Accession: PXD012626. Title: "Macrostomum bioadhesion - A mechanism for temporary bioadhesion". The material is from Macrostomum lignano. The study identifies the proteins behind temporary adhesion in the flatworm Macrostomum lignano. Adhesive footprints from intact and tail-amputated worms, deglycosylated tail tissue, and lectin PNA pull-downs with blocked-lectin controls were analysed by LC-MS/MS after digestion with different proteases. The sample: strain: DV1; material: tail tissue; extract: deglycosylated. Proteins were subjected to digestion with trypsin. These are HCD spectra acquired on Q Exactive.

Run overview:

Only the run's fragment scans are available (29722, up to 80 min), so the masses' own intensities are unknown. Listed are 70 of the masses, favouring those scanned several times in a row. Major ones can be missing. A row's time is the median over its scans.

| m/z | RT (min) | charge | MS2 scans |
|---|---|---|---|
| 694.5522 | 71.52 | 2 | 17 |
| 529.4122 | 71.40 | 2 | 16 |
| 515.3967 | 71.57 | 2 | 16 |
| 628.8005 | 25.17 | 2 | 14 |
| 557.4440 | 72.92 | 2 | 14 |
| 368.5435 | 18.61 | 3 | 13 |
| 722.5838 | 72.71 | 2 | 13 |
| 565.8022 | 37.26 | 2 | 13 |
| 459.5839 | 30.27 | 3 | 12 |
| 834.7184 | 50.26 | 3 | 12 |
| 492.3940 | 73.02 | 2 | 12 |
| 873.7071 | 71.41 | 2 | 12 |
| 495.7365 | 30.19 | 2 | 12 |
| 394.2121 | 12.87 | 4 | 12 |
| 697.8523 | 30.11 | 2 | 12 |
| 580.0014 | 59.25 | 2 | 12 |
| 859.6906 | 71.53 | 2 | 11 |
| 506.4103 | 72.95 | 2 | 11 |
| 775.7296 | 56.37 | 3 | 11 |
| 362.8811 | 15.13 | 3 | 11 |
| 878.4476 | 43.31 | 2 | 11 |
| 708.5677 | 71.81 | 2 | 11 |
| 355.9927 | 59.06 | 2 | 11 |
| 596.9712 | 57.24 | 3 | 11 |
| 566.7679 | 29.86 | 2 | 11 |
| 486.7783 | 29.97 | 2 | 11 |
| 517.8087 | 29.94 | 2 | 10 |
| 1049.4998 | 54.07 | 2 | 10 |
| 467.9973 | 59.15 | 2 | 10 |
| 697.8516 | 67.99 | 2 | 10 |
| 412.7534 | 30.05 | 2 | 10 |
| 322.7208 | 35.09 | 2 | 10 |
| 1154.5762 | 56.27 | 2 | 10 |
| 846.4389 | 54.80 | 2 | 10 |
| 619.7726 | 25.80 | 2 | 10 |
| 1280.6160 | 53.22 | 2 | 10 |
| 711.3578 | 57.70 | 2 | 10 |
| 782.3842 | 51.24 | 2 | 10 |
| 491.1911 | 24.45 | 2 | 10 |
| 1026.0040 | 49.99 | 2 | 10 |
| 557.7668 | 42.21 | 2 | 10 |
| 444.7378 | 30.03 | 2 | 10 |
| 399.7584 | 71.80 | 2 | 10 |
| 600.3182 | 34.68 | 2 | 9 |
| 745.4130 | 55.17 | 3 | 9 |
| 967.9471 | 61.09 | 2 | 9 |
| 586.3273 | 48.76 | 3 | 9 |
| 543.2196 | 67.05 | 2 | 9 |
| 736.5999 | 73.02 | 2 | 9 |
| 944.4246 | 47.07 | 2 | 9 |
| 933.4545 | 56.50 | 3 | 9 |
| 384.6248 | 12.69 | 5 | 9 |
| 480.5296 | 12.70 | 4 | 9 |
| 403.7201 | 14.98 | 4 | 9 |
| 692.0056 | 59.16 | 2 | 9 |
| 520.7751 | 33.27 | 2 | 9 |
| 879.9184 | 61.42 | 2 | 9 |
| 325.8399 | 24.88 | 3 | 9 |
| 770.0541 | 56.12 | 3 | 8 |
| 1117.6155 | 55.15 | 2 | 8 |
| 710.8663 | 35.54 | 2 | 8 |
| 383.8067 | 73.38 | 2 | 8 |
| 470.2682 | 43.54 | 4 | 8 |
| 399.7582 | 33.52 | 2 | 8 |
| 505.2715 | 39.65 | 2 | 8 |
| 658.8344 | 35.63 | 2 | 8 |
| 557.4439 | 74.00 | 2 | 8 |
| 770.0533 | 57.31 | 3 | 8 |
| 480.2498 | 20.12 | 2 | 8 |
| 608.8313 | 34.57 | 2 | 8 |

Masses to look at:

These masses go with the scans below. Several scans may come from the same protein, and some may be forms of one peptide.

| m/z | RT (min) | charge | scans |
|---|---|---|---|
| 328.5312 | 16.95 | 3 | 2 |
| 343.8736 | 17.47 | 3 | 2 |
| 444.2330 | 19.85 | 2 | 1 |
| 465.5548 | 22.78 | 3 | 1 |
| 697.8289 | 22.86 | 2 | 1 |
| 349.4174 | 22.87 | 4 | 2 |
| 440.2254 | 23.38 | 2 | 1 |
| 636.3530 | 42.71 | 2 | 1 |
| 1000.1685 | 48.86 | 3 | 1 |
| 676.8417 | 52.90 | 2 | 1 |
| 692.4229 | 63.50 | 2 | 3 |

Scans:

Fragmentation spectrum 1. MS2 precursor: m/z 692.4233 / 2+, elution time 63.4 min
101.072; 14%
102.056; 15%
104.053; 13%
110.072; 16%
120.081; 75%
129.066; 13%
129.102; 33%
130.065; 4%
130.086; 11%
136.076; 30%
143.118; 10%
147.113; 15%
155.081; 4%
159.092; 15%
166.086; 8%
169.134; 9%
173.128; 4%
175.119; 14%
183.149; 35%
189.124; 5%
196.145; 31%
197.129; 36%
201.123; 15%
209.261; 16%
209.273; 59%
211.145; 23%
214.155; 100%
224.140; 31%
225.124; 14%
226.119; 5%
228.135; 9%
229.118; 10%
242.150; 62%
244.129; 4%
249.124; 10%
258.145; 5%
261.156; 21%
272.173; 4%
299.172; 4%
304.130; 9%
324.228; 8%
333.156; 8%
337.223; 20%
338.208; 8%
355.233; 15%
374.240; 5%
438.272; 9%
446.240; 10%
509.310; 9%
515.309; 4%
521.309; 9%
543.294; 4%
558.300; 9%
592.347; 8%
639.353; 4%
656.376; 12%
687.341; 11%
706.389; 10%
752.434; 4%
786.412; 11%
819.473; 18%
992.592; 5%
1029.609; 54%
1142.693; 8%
Best hit: QILPILNAFINK
Confidence in the match: firm, 99%
Alternative assignments: none in contention
From: Parkin coregulated gene protein (A0A1I8HRC5)
Fragment ions:
m/z 101.072: a1
m/z 120.081: immonium F
m/z 129.102: y1-H2O
m/z 130.086: y1-NH3
m/z 147.113: y1
m/z 183.149: LP-CO internal
m/z 211.145: LP internal
m/z 214.155: a2
m/z 224.140: b2-H2O
m/z 225.124: b2-NH3
m/z 228.135: LN internal
m/z 242.150: b2
m/z 244.129: y2-NH3
m/z 261.156: y2
m/z 299.172: LNA internal
m/z 324.228: ILP internal
m/z 333.156: NAF internal
m/z 337.223: b3-H2O
m/z 338.208: b3-NH3
m/z 355.233: b3
m/z 374.240: y3
m/z 438.272: PILN internal
m/z 446.240: LNAF internal
m/z 509.310: PILNA internal
m/z 515.309: y9²⁺
m/z 521.309: y4
m/z 592.347: y5
m/z 656.376: PILNAF internal
m/z 706.389: y6
m/z 819.473: y7
m/z 992.592: b9-H2O
m/z 1029.609: y9
m/z 1142.693: y10

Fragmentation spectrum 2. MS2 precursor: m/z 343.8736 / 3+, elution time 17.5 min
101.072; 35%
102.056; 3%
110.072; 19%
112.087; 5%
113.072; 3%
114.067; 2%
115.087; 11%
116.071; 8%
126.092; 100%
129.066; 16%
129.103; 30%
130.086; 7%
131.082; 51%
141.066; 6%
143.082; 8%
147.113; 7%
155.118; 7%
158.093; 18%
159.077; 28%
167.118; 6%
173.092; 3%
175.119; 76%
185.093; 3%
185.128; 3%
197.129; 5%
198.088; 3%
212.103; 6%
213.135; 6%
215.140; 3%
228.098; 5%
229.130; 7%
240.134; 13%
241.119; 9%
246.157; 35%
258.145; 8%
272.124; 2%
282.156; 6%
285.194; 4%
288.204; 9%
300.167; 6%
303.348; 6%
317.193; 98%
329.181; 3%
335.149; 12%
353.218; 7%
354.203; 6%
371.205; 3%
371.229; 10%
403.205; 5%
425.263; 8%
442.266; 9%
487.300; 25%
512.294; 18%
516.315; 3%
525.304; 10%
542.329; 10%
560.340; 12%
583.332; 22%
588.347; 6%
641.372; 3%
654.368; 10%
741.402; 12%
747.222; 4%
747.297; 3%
Best hit: QSLLTIQAR
Confidence in the match: fair, 75%
Alternative assignments: none in contention
From: Protein kinase domain-containing protein (BOX15_Mlig024703g1, A0A267DYA0), if the peptide is right
Fragment ions:
m/z 101.072: a1
m/z 112.087: immonium R-NH3
m/z 158.093: y1-NH3
m/z 175.119: y1
m/z 198.088: b2-H2O
m/z 229.130: y2-NH3
m/z 246.157: y2
m/z 329.181: b3
m/z 442.266: b4
m/z 487.300: y4
m/z 525.304: b5-H2O
m/z 588.347: y5

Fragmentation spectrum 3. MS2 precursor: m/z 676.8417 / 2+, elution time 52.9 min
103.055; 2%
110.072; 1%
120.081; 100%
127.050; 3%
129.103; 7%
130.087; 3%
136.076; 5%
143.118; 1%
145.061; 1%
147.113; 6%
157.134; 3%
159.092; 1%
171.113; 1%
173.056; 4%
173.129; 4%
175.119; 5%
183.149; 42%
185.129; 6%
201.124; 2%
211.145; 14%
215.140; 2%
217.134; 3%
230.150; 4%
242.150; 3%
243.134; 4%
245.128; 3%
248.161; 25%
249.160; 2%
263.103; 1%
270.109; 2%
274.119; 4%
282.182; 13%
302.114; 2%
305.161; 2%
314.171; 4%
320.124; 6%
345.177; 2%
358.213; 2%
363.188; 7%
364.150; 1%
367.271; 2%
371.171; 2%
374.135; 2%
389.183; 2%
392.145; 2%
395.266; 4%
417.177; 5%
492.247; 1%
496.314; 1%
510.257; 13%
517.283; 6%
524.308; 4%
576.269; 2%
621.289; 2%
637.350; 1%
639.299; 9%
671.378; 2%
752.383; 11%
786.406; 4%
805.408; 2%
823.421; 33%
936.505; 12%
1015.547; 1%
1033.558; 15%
Best hit: GDFPIALEFDTK
Confidence in the match: firm, 99%
Alternative assignments: none in contention
From: Parkin coregulated gene protein (A0A1I8HRC5)
Fragment ions:
m/z 120.081: immonium F
m/z 129.103: y1-H2O
m/z 130.087: y1-NH3
m/z 145.061: a2
m/z 147.113: y1
m/z 157.134: IA-CO internal
m/z 173.056: b2
m/z 183.149: PI-CO internal
m/z 185.129: IA internal
m/z 211.145: PI internal
m/z 215.140: LE-CO internal
m/z 217.134: FP-CO internal
m/z 230.150: y2-H2O
m/z 243.134: LE internal
m/z 245.128: FP internal
m/z 248.161: y2
m/z 263.103: DF internal
m/z 282.182: PIA internal
m/z 302.114: b3-H2O
m/z 314.171: ALE internal
m/z 320.124: b3
m/z 345.177: y3-H2O
m/z 358.213: FPI internal
m/z 363.188: y3
m/z 364.150: FDT internal
m/z 374.135: EFD-H2O internal
m/z 389.183: a4
m/z 392.145: EFD internal
m/z 395.266: PIAL internal
m/z 417.177: b4
m/z 492.247: y4-H2O
m/z 510.257: y4
m/z 517.283: y9²⁺
m/z 524.308: PIALE internal
m/z 621.289: y5-H2O
m/z 639.299: y5
m/z 671.378: PIALEF internal
m/z 752.383: y6
m/z 805.408: y7-H2O
m/z 823.421: y7
m/z 936.505: y8
m/z 1015.547: y9-H2O
m/z 1033.558: y9

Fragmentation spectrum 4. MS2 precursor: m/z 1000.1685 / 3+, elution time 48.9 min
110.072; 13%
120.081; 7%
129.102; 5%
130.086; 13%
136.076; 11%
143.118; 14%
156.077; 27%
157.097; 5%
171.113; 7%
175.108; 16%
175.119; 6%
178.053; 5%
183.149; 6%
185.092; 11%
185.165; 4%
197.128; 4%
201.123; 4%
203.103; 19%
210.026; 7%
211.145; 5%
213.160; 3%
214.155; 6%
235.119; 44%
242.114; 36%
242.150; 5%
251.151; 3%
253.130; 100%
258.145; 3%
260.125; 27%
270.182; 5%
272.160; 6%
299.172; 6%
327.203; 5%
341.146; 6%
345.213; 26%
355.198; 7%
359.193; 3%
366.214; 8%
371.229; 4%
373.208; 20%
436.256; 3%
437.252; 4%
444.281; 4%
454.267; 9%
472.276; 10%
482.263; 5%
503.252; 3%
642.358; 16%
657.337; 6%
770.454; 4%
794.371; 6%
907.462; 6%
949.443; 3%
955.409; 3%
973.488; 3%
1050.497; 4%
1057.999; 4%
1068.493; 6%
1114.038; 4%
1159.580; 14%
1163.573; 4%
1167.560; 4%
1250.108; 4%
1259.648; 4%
Best hit: QLGLSPDQAAAGVSNLTDAESAMKPELQR isolated at M+1
Confidence in the match: fair, 80%
Alternative assignments: QLGLSPDQ[Deamidated]AAAGVSNLTDAESAMKPELQR (speculative, 5%)
Deamidation and a 13C precursor both add about 1 Da.
From: 10-formyltetrahydrofolate dehydrogenase (A0A1I8GVP2)
Fragment ions (first sequence):
m/z 175.119: y1
m/z 214.155: a2
m/z 242.150: b2
m/z 299.172: b3
m/z 482.263: b5-NH3
m/z 642.358: y5
m/z 770.454: y6
m/z 973.488: y18²⁺
m/z 1250.108: y24²⁺
m/z 1259.648: y11

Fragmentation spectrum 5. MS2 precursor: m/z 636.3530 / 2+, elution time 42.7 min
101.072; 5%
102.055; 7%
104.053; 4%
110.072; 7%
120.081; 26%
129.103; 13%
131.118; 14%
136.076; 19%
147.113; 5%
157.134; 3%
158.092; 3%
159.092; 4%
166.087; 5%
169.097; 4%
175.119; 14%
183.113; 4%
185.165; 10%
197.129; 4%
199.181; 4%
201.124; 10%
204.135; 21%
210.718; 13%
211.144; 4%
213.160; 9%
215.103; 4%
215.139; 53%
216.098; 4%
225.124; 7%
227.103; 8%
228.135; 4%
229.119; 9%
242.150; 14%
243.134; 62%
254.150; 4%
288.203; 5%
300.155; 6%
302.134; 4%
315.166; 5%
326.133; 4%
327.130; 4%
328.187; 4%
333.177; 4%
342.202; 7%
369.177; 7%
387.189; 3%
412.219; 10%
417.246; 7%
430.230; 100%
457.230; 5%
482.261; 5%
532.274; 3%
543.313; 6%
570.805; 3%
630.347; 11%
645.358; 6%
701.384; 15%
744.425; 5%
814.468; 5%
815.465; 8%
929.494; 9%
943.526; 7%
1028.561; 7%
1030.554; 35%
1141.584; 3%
Best hit: IQSGAAVLDELR
Confidence in the match: firm, 99%
Alternative assignments: none in contention
From: PB1 domain-containing protein (A0A1I8GEV6)
Fragment ions:
m/z 101.072: immonium Q
m/z 102.055: immonium E
m/z 158.092: y1-NH3
m/z 175.119: y1
m/z 225.124: b2-NH3
m/z 242.150: b2
m/z 288.203: y2
m/z 369.177: b4-NH3
m/z 417.246: y3
m/z 532.274: y4
m/z 570.805: y11-H2O²⁺
m/z 645.358: y5
m/z 744.425: y6
m/z 815.465: y7
m/z 943.526: y9
m/z 1030.554: y10
m/z 1141.584: y11-NH3
Likely co-fragmented peptide: LEVDLASIPEGK/2 at m/z 635.85, with y1 147.113, y2 204.135, b2 243.134, y3 333.177, b3 342.202, y4 430.230, b4 457.230, y5 543.313, y6 630.347, y7 701.384, y8 814.468, y9 929.494, y10 1028.561

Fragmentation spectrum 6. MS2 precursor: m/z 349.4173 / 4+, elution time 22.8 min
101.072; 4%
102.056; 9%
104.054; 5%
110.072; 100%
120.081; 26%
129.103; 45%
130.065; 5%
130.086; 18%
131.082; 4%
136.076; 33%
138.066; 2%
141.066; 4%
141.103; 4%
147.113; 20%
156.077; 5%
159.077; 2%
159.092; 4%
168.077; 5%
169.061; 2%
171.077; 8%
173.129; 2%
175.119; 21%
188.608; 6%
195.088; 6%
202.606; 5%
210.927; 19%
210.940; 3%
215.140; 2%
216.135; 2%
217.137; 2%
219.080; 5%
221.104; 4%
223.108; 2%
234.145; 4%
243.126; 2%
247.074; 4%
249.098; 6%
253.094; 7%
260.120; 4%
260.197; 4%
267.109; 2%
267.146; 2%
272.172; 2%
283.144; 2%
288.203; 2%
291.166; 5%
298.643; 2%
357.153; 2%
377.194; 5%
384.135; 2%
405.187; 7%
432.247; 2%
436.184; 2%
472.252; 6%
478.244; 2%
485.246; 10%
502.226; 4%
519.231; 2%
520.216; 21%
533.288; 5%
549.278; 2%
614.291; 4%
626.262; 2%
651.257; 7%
Best hit: QGVHDMLEHGGSK
Confidence in the match: good, 90%
Alternative assignments: none in contention
From: Parkin coregulated gene protein (A0A1I8HRC5)
Fragment ions:
m/z 101.072: a1
m/z 102.056: immonium E
m/z 104.054: immonium M
m/z 110.072: immonium H
m/z 129.103: y1-H2O
m/z 130.086: y1-NH3
m/z 147.113: y1
m/z 168.077: b2-H2O
m/z 169.061: b2-NH3
m/z 195.088: HG internal
m/z 202.606: b4-H2O²⁺
m/z 216.135: y2-H2O
m/z 219.080: DM-CO internal
m/z 234.145: y2
m/z 243.126: y5²⁺
m/z 247.074: DM internal
m/z 249.098: EH-H2O internal
m/z 253.094: HD internal
m/z 260.120: b5-H2O²⁺
m/z 267.109: EH internal
m/z 267.146: b3-H2O
m/z 291.166: y3
m/z 298.643: y6-H2O²⁺
m/z 384.135: HDM internal
m/z 405.187: b4-NH3
m/z 485.246: y5
m/z 519.231: b5-H2O
m/z 520.216: b5-NH3
m/z 614.291: y6
m/z 651.257: b6-NH3

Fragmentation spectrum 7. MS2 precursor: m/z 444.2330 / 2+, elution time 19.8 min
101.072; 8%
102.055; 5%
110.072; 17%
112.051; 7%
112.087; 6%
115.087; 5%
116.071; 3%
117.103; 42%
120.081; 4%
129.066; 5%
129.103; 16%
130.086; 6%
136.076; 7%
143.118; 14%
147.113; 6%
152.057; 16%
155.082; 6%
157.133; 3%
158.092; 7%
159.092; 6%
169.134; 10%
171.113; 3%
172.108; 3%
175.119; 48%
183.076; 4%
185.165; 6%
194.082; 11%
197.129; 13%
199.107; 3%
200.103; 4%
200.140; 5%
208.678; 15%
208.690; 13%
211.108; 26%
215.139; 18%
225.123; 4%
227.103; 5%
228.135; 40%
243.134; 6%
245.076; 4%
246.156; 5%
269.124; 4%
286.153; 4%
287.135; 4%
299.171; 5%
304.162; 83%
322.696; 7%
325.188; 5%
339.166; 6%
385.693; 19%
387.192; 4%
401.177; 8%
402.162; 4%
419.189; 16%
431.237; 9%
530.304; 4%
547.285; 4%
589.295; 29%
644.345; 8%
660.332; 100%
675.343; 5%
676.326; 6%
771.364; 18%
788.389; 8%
Best hit: VQAGIDER
Confidence in the match: firm, 99%
Alternative assignments: none in contention
From: Twinfilin (A0A1I8HUN6)
Fragment ions:
m/z 101.072: immonium Q
m/z 102.055: immonium E
m/z 112.087: immonium R-NH3
m/z 129.066: AG internal
m/z 143.118: GI-CO internal
m/z 158.092: y1-NH3
m/z 171.113: GI internal
m/z 172.108: QA-CO internal
m/z 175.119: y1
m/z 200.103: QA internal
m/z 200.140: a2
m/z 211.108: b2-NH3
m/z 228.135: b2
m/z 245.076: DE internal
m/z 286.153: y2-H2O
m/z 287.135: y2-NH3
m/z 299.171: b3
m/z 304.162: y2
m/z 339.166: b4-NH3
m/z 385.693: y7-H2O²⁺
m/z 401.177: y3-H2O
m/z 402.162: y3-NH3
m/z 419.189: y3
m/z 589.295: y5
m/z 660.332: y6
m/z 771.364: y7-NH3
m/z 788.389: y7

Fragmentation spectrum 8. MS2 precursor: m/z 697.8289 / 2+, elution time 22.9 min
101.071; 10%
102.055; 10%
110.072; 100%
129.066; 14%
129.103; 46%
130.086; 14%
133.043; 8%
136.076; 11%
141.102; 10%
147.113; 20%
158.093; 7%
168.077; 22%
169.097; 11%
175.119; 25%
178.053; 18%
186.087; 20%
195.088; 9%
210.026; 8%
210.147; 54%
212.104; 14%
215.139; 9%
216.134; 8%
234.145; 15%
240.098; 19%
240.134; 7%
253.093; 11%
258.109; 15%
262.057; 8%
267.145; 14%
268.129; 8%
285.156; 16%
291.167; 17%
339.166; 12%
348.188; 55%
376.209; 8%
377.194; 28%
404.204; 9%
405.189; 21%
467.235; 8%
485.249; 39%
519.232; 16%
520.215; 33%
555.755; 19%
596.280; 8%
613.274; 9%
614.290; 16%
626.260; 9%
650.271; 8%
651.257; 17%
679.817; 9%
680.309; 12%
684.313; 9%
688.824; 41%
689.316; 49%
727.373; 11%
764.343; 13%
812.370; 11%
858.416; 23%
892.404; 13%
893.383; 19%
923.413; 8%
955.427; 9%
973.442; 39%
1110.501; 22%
Same neutral mass as scan 6, at another charge and at about the same time. Recurring here: that scan's y1, y2, y3, y5 and y6.
Best hit: QGVHDMLEHGGSK
Confidence in the match: firm, 99%
Alternative assignments: none in contention
From: Parkin coregulated gene protein (A0A1I8HRC5)
Fragment ions:
m/z 101.071: a1
m/z 102.055: immonium E
m/z 110.072: immonium H
m/z 129.103: y1-H2O
m/z 130.086: y1-NH3
m/z 147.113: y1
m/z 158.093: a2
m/z 168.077: b2-H2O
m/z 186.087: b2
m/z 195.088: HG internal
m/z 216.134: y2-H2O
m/z 234.145: y2
m/z 253.093: HD internal
m/z 267.145: b3-H2O
m/z 268.129: b3-NH3
m/z 285.156: b3
m/z 291.167: y3
m/z 348.188: y4
m/z 404.204: b4-H2O
m/z 405.189: b4-NH3
m/z 467.235: y5-H2O
m/z 485.249: y5
m/z 519.232: b5-H2O
m/z 520.215: b5-NH3
m/z 555.755: y10²⁺
m/z 596.280: y6-H2O
m/z 614.290: y6
m/z 650.271: b6-H2O
m/z 651.257: b6-NH3
m/z 688.824: precursor-H2O²⁺
m/z 689.316: precursor-NH3²⁺
m/z 727.373: y7
m/z 764.343: b7-NH3
m/z 858.416: y8
m/z 892.404: b8-H2O
m/z 893.383: b8-NH3
m/z 955.427: y9-H2O
m/z 973.442: y9
m/z 1110.501: y10

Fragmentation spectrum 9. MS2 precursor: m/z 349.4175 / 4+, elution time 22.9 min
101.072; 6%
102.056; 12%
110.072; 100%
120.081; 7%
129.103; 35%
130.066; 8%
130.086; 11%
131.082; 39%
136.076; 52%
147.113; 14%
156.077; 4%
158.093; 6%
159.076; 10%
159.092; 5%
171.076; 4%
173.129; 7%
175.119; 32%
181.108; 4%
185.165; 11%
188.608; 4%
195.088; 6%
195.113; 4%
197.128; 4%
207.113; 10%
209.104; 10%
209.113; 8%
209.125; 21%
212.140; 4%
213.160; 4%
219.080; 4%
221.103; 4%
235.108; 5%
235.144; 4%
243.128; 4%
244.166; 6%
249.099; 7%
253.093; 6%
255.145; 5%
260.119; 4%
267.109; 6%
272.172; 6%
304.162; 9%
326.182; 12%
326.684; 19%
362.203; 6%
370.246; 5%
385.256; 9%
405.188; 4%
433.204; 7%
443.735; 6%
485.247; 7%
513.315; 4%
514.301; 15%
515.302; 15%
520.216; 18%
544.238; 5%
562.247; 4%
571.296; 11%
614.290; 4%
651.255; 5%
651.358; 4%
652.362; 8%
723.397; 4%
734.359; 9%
Same precursor as scan 6 and at about the same time. The peaks in common include that scan's y1, y5, y5²⁺ and y6.
Best hit: QGVHDMLEHGGSK
Confidence in the match: good, 90%
Alternative assignments: none in contention
From: Parkin coregulated gene protein (A0A1I8HRC5)
Fragment ions:
m/z 101.072: a1
m/z 102.056: immonium E
m/z 110.072: immonium H
m/z 129.103: y1-H2O
m/z 130.086: y1-NH3
m/z 147.113: y1
m/z 158.093: a2
m/z 243.128: y5²⁺
m/z 260.119: b5-H2O²⁺
m/z 405.188: b4-NH3
m/z 485.247: y5
m/z 520.216: b5-NH3
m/z 544.238: b10-NH3²⁺
m/z 614.290: y6
m/z 651.255: b6-NH3

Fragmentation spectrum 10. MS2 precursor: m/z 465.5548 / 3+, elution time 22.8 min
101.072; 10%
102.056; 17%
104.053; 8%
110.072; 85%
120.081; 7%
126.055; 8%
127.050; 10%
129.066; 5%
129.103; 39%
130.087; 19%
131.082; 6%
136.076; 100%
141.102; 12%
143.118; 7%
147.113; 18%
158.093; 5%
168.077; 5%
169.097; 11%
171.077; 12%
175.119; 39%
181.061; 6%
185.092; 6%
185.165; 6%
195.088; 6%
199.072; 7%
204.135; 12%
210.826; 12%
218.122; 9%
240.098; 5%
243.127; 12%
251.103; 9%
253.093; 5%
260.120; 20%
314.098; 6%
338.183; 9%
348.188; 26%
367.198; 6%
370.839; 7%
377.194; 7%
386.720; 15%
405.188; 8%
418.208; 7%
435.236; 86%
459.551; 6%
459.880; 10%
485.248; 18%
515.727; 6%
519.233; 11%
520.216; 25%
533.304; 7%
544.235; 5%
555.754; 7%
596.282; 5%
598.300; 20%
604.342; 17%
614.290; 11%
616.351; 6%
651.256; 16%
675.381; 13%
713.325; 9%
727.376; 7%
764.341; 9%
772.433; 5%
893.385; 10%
The same neutral mass as scan 8, at another charge and at about the same time. Recurring here: that scan's y1, y4, y5, y6, y7 and y10²⁺.
Best hit: QGVHDMLEHGGSK
Confidence in the match: firm, 99%
Alternative assignments: none in contention
From: Parkin coregulated gene protein (A0A1I8HRC5)
Fragment ions:
m/z 101.072: a1
m/z 102.056: immonium E
m/z 104.053: immonium M
m/z 110.072: immonium H
m/z 129.103: y1-H2O
m/z 130.087: y1-NH3
m/z 147.113: y1
m/z 158.093: a2
m/z 168.077: b2-H2O
m/z 243.127: y5²⁺
m/z 260.120: b5-H2O²⁺
m/z 348.188: y4
m/z 370.839: y10³⁺
m/z 405.188: b4-NH3
m/z 459.551: precursor-H2O³⁺
m/z 459.880: precursor-NH3³⁺
m/z 485.248: y5
m/z 515.727: b9-NH3²⁺
m/z 519.233: b5-H2O
m/z 520.216: b5-NH3
m/z 544.235: b10-NH3²⁺
m/z 555.754: y10²⁺
m/z 596.282: y6-H2O
m/z 614.290: y6
m/z 651.256: b6-NH3
m/z 727.376: y7
m/z 764.341: b7-NH3
m/z 893.385: b8-NH3

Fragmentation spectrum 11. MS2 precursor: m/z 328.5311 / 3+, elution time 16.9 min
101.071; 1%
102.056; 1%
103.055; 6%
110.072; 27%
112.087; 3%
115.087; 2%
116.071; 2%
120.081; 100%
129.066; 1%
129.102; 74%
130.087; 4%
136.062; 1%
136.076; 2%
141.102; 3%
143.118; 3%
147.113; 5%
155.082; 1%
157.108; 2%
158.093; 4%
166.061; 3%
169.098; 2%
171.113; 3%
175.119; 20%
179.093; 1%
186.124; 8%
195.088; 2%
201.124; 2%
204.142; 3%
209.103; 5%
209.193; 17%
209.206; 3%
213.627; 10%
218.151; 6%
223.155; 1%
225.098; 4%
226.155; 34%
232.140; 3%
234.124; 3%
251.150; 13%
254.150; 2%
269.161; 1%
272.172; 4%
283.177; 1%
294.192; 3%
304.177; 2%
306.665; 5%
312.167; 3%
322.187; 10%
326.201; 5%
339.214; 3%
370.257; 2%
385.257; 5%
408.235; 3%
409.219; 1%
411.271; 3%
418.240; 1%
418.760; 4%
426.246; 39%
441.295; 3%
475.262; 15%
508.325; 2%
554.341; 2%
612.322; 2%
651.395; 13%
Best hit: FGKPKPPGR
Confidence in the match: firm, 99%
Alternative assignments: none in contention
From: Twinfilin (A0A1I8HUN6)
Fragment ions:
m/z 112.087: immonium R-NH3
m/z 120.081: immonium F
m/z 157.108: y1-H2O
m/z 158.093: y1-NH3
m/z 175.119: y1
m/z 213.627: y4²⁺
m/z 232.140: y2
m/z 269.161: y5-NH3²⁺
m/z 283.177: GKP internal
m/z 312.167: y3-NH3
m/z 326.201: y6²⁺
m/z 408.235: y4-H2O
m/z 409.219: y4-NH3
m/z 411.271: GKPK internal
m/z 418.760: y8²⁺
m/z 426.246: y4
m/z 554.341: y5
m/z 651.395: y6

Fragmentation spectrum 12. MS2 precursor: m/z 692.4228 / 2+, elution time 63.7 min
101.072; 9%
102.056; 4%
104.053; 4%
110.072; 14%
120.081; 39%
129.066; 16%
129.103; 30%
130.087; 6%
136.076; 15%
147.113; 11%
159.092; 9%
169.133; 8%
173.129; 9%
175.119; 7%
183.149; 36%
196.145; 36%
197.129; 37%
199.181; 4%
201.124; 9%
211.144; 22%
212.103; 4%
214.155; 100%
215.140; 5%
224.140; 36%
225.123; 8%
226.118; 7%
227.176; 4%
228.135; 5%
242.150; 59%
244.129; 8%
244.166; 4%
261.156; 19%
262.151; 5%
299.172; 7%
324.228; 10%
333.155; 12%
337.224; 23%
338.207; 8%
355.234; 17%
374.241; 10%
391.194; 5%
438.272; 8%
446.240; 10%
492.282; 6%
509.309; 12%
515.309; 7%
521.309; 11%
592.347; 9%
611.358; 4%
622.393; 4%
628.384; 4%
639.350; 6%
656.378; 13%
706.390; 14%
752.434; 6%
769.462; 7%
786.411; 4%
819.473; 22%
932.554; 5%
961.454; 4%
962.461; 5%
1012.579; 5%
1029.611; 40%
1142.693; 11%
Same precursor as scan 1 and at about the same time. Shared peaks include scan 1's y3, y4, y5, y6, y7, y9, y9²⁺ and y10.
Best hit: QILPILNAFINK
Confidence in the match: firm, 99%
Alternative assignments: none in contention
From: Parkin coregulated gene protein (A0A1I8HRC5)
Fragment ions:
m/z 101.072: a1
m/z 120.081: immonium F
m/z 129.103: y1-H2O
m/z 130.087: y1-NH3
m/z 147.113: y1
m/z 183.149: LP-CO internal
m/z 199.181: IL-CO internal
m/z 211.144: LP internal
m/z 214.155: a2
m/z 224.140: b2-H2O
m/z 225.123: b2-NH3
m/z 227.176: IL internal
m/z 228.135: LN internal
m/z 242.150: b2
m/z 244.129: y2-NH3
m/z 261.156: y2
m/z 299.172: LNA internal
m/z 324.228: ILP internal
m/z 333.155: NAF internal
m/z 337.224: b3-H2O
m/z 338.207: b3-NH3
m/z 355.234: b3
m/z 374.241: y3
m/z 438.272: PILN internal
m/z 446.240: LNAF internal
m/z 509.309: PILNA internal
m/z 515.309: y9²⁺
m/z 521.309: y4
m/z 592.347: y5
m/z 656.378: PILNAF internal
m/z 706.390: y6
m/z 819.473: y7
m/z 932.554: y8
m/z 1012.579: y9-NH3
m/z 1029.611: y9
m/z 1142.693: y10

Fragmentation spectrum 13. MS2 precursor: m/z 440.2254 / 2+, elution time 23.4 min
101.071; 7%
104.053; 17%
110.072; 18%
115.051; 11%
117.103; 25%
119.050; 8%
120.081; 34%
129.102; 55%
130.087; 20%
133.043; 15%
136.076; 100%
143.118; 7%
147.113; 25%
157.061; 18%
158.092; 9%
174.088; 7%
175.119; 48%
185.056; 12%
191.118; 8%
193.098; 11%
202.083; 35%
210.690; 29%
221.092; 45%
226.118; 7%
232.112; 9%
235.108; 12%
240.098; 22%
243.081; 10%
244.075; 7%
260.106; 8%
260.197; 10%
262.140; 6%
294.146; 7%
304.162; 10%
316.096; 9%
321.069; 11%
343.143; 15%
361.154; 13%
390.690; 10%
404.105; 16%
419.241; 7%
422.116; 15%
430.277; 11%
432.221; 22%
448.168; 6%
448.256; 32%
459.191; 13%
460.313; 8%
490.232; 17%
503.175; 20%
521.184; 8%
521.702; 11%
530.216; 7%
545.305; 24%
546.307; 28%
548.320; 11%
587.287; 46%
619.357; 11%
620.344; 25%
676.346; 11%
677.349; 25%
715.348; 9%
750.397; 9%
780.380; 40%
Best hit: VC[Carbamidomethyl]C[Carbamidomethyl]TVLK
Confidence in the match: firm, 99%
Alternative assignments: none in contention
From: Parkin coregulated gene protein (A0A1I8HRC5)
Fragment ions:
m/z 129.102: y1-H2O
m/z 130.087: y1-NH3
m/z 133.043: immonium C(cam)
m/z 147.113: y1
m/z 232.112: a2
m/z 260.106: b2
m/z 260.197: y2
m/z 390.690: y6²⁺
m/z 460.313: y4
m/z 503.175: b4-H2O
m/z 521.184: b4
m/z 620.344: y5
m/z 780.380: y6

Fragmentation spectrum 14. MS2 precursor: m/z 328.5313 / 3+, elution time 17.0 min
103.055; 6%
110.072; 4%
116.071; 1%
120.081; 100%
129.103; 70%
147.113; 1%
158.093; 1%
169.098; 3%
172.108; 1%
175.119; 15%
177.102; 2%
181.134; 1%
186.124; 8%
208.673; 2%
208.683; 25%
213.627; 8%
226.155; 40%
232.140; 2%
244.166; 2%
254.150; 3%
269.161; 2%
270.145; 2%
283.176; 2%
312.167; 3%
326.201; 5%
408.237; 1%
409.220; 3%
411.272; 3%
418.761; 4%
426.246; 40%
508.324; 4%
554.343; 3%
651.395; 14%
Same precursor as scan 11 and at about the same time. Recurring here: that scan's y1, y2, y4, y4²⁺, y5, y6, y6²⁺ and y8²⁺.
Best hit: FGKPKPPGR
Confidence in the match: firm, 99%
Alternative assignments: none in contention
From: Twinfilin (A0A1I8HUN6)
Fragment ions:
m/z 120.081: immonium F
m/z 158.093: y1-NH3
m/z 175.119: y1
m/z 177.102: a2
m/z 186.124: GK internal
m/z 213.627: y4²⁺
m/z 226.155: KP internal
m/z 232.140: y2
m/z 269.161: y5-NH3²⁺
m/z 283.176: GKP internal
m/z 312.167: y3-NH3
m/z 326.201: y6²⁺
m/z 408.237: y4-H2O
m/z 409.220: y4-NH3
m/z 411.272: GKPK internal
m/z 418.761: y8²⁺
m/z 426.246: y4
m/z 554.343: y5
m/z 651.395: y6

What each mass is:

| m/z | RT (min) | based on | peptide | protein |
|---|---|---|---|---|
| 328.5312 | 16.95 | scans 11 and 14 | FGKPKPPGR | Twinfilin (A0A1I8HUN6) |
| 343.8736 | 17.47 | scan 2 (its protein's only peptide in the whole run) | QSLLTIQAR (uncertain) | Protein kinase domain-containing protein (A0A267DYA0), if the peptide is right (rests on one peptide) |
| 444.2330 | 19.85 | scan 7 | VQAGIDER | Twinfilin (A0A1I8HUN6) |
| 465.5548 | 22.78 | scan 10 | QGVHDMLEHGGSK | Parkin coregulated gene protein (A0A1I8HRC5) |
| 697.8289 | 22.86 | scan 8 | QGVHDMLEHGGSK | Parkin coregulated gene protein (A0A1I8HRC5) |
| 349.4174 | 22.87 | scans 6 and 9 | QGVHDMLEHGGSK | Parkin coregulated gene protein (A0A1I8HRC5) |
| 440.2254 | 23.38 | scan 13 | VC[Carbamidomethyl]C[Carbamidomethyl]TVLK | Parkin coregulated gene protein (A0A1I8HRC5) |
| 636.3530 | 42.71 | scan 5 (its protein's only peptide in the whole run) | IQSGAAVLDELR | PB1 domain-containing protein (A0A1I8GEV6) (rests on one peptide) |
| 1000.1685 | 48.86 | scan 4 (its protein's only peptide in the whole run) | QLGLSPDQAAAGVSNLTDAESAMKPELQR isolated at M+1 (uncertain) | 10-formyltetrahydrofolate dehydrogenase (A0A1I8GVP2) (rests on one peptide) |
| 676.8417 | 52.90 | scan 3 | GDFPIALEFDTK | Parkin coregulated gene protein (A0A1I8HRC5) |
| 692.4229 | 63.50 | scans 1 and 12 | QILPILNAFINK | Parkin coregulated gene protein (A0A1I8HRC5) |

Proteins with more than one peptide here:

- Scans 1, 3, 6, 8, 9, 10, 12 and 13: 4 peptides of Parkin coregulated gene protein (A0A1I8HRC5). These scans cover residues 55-66, 105-117, 140-146 and 168-179 of its 233 residues.
- Scans 7, 11 and 14: 2 peptides of Twinfilin (A0A1I8HUN6). These scans cover residues 169-176 and 329-337 of its 341 residues.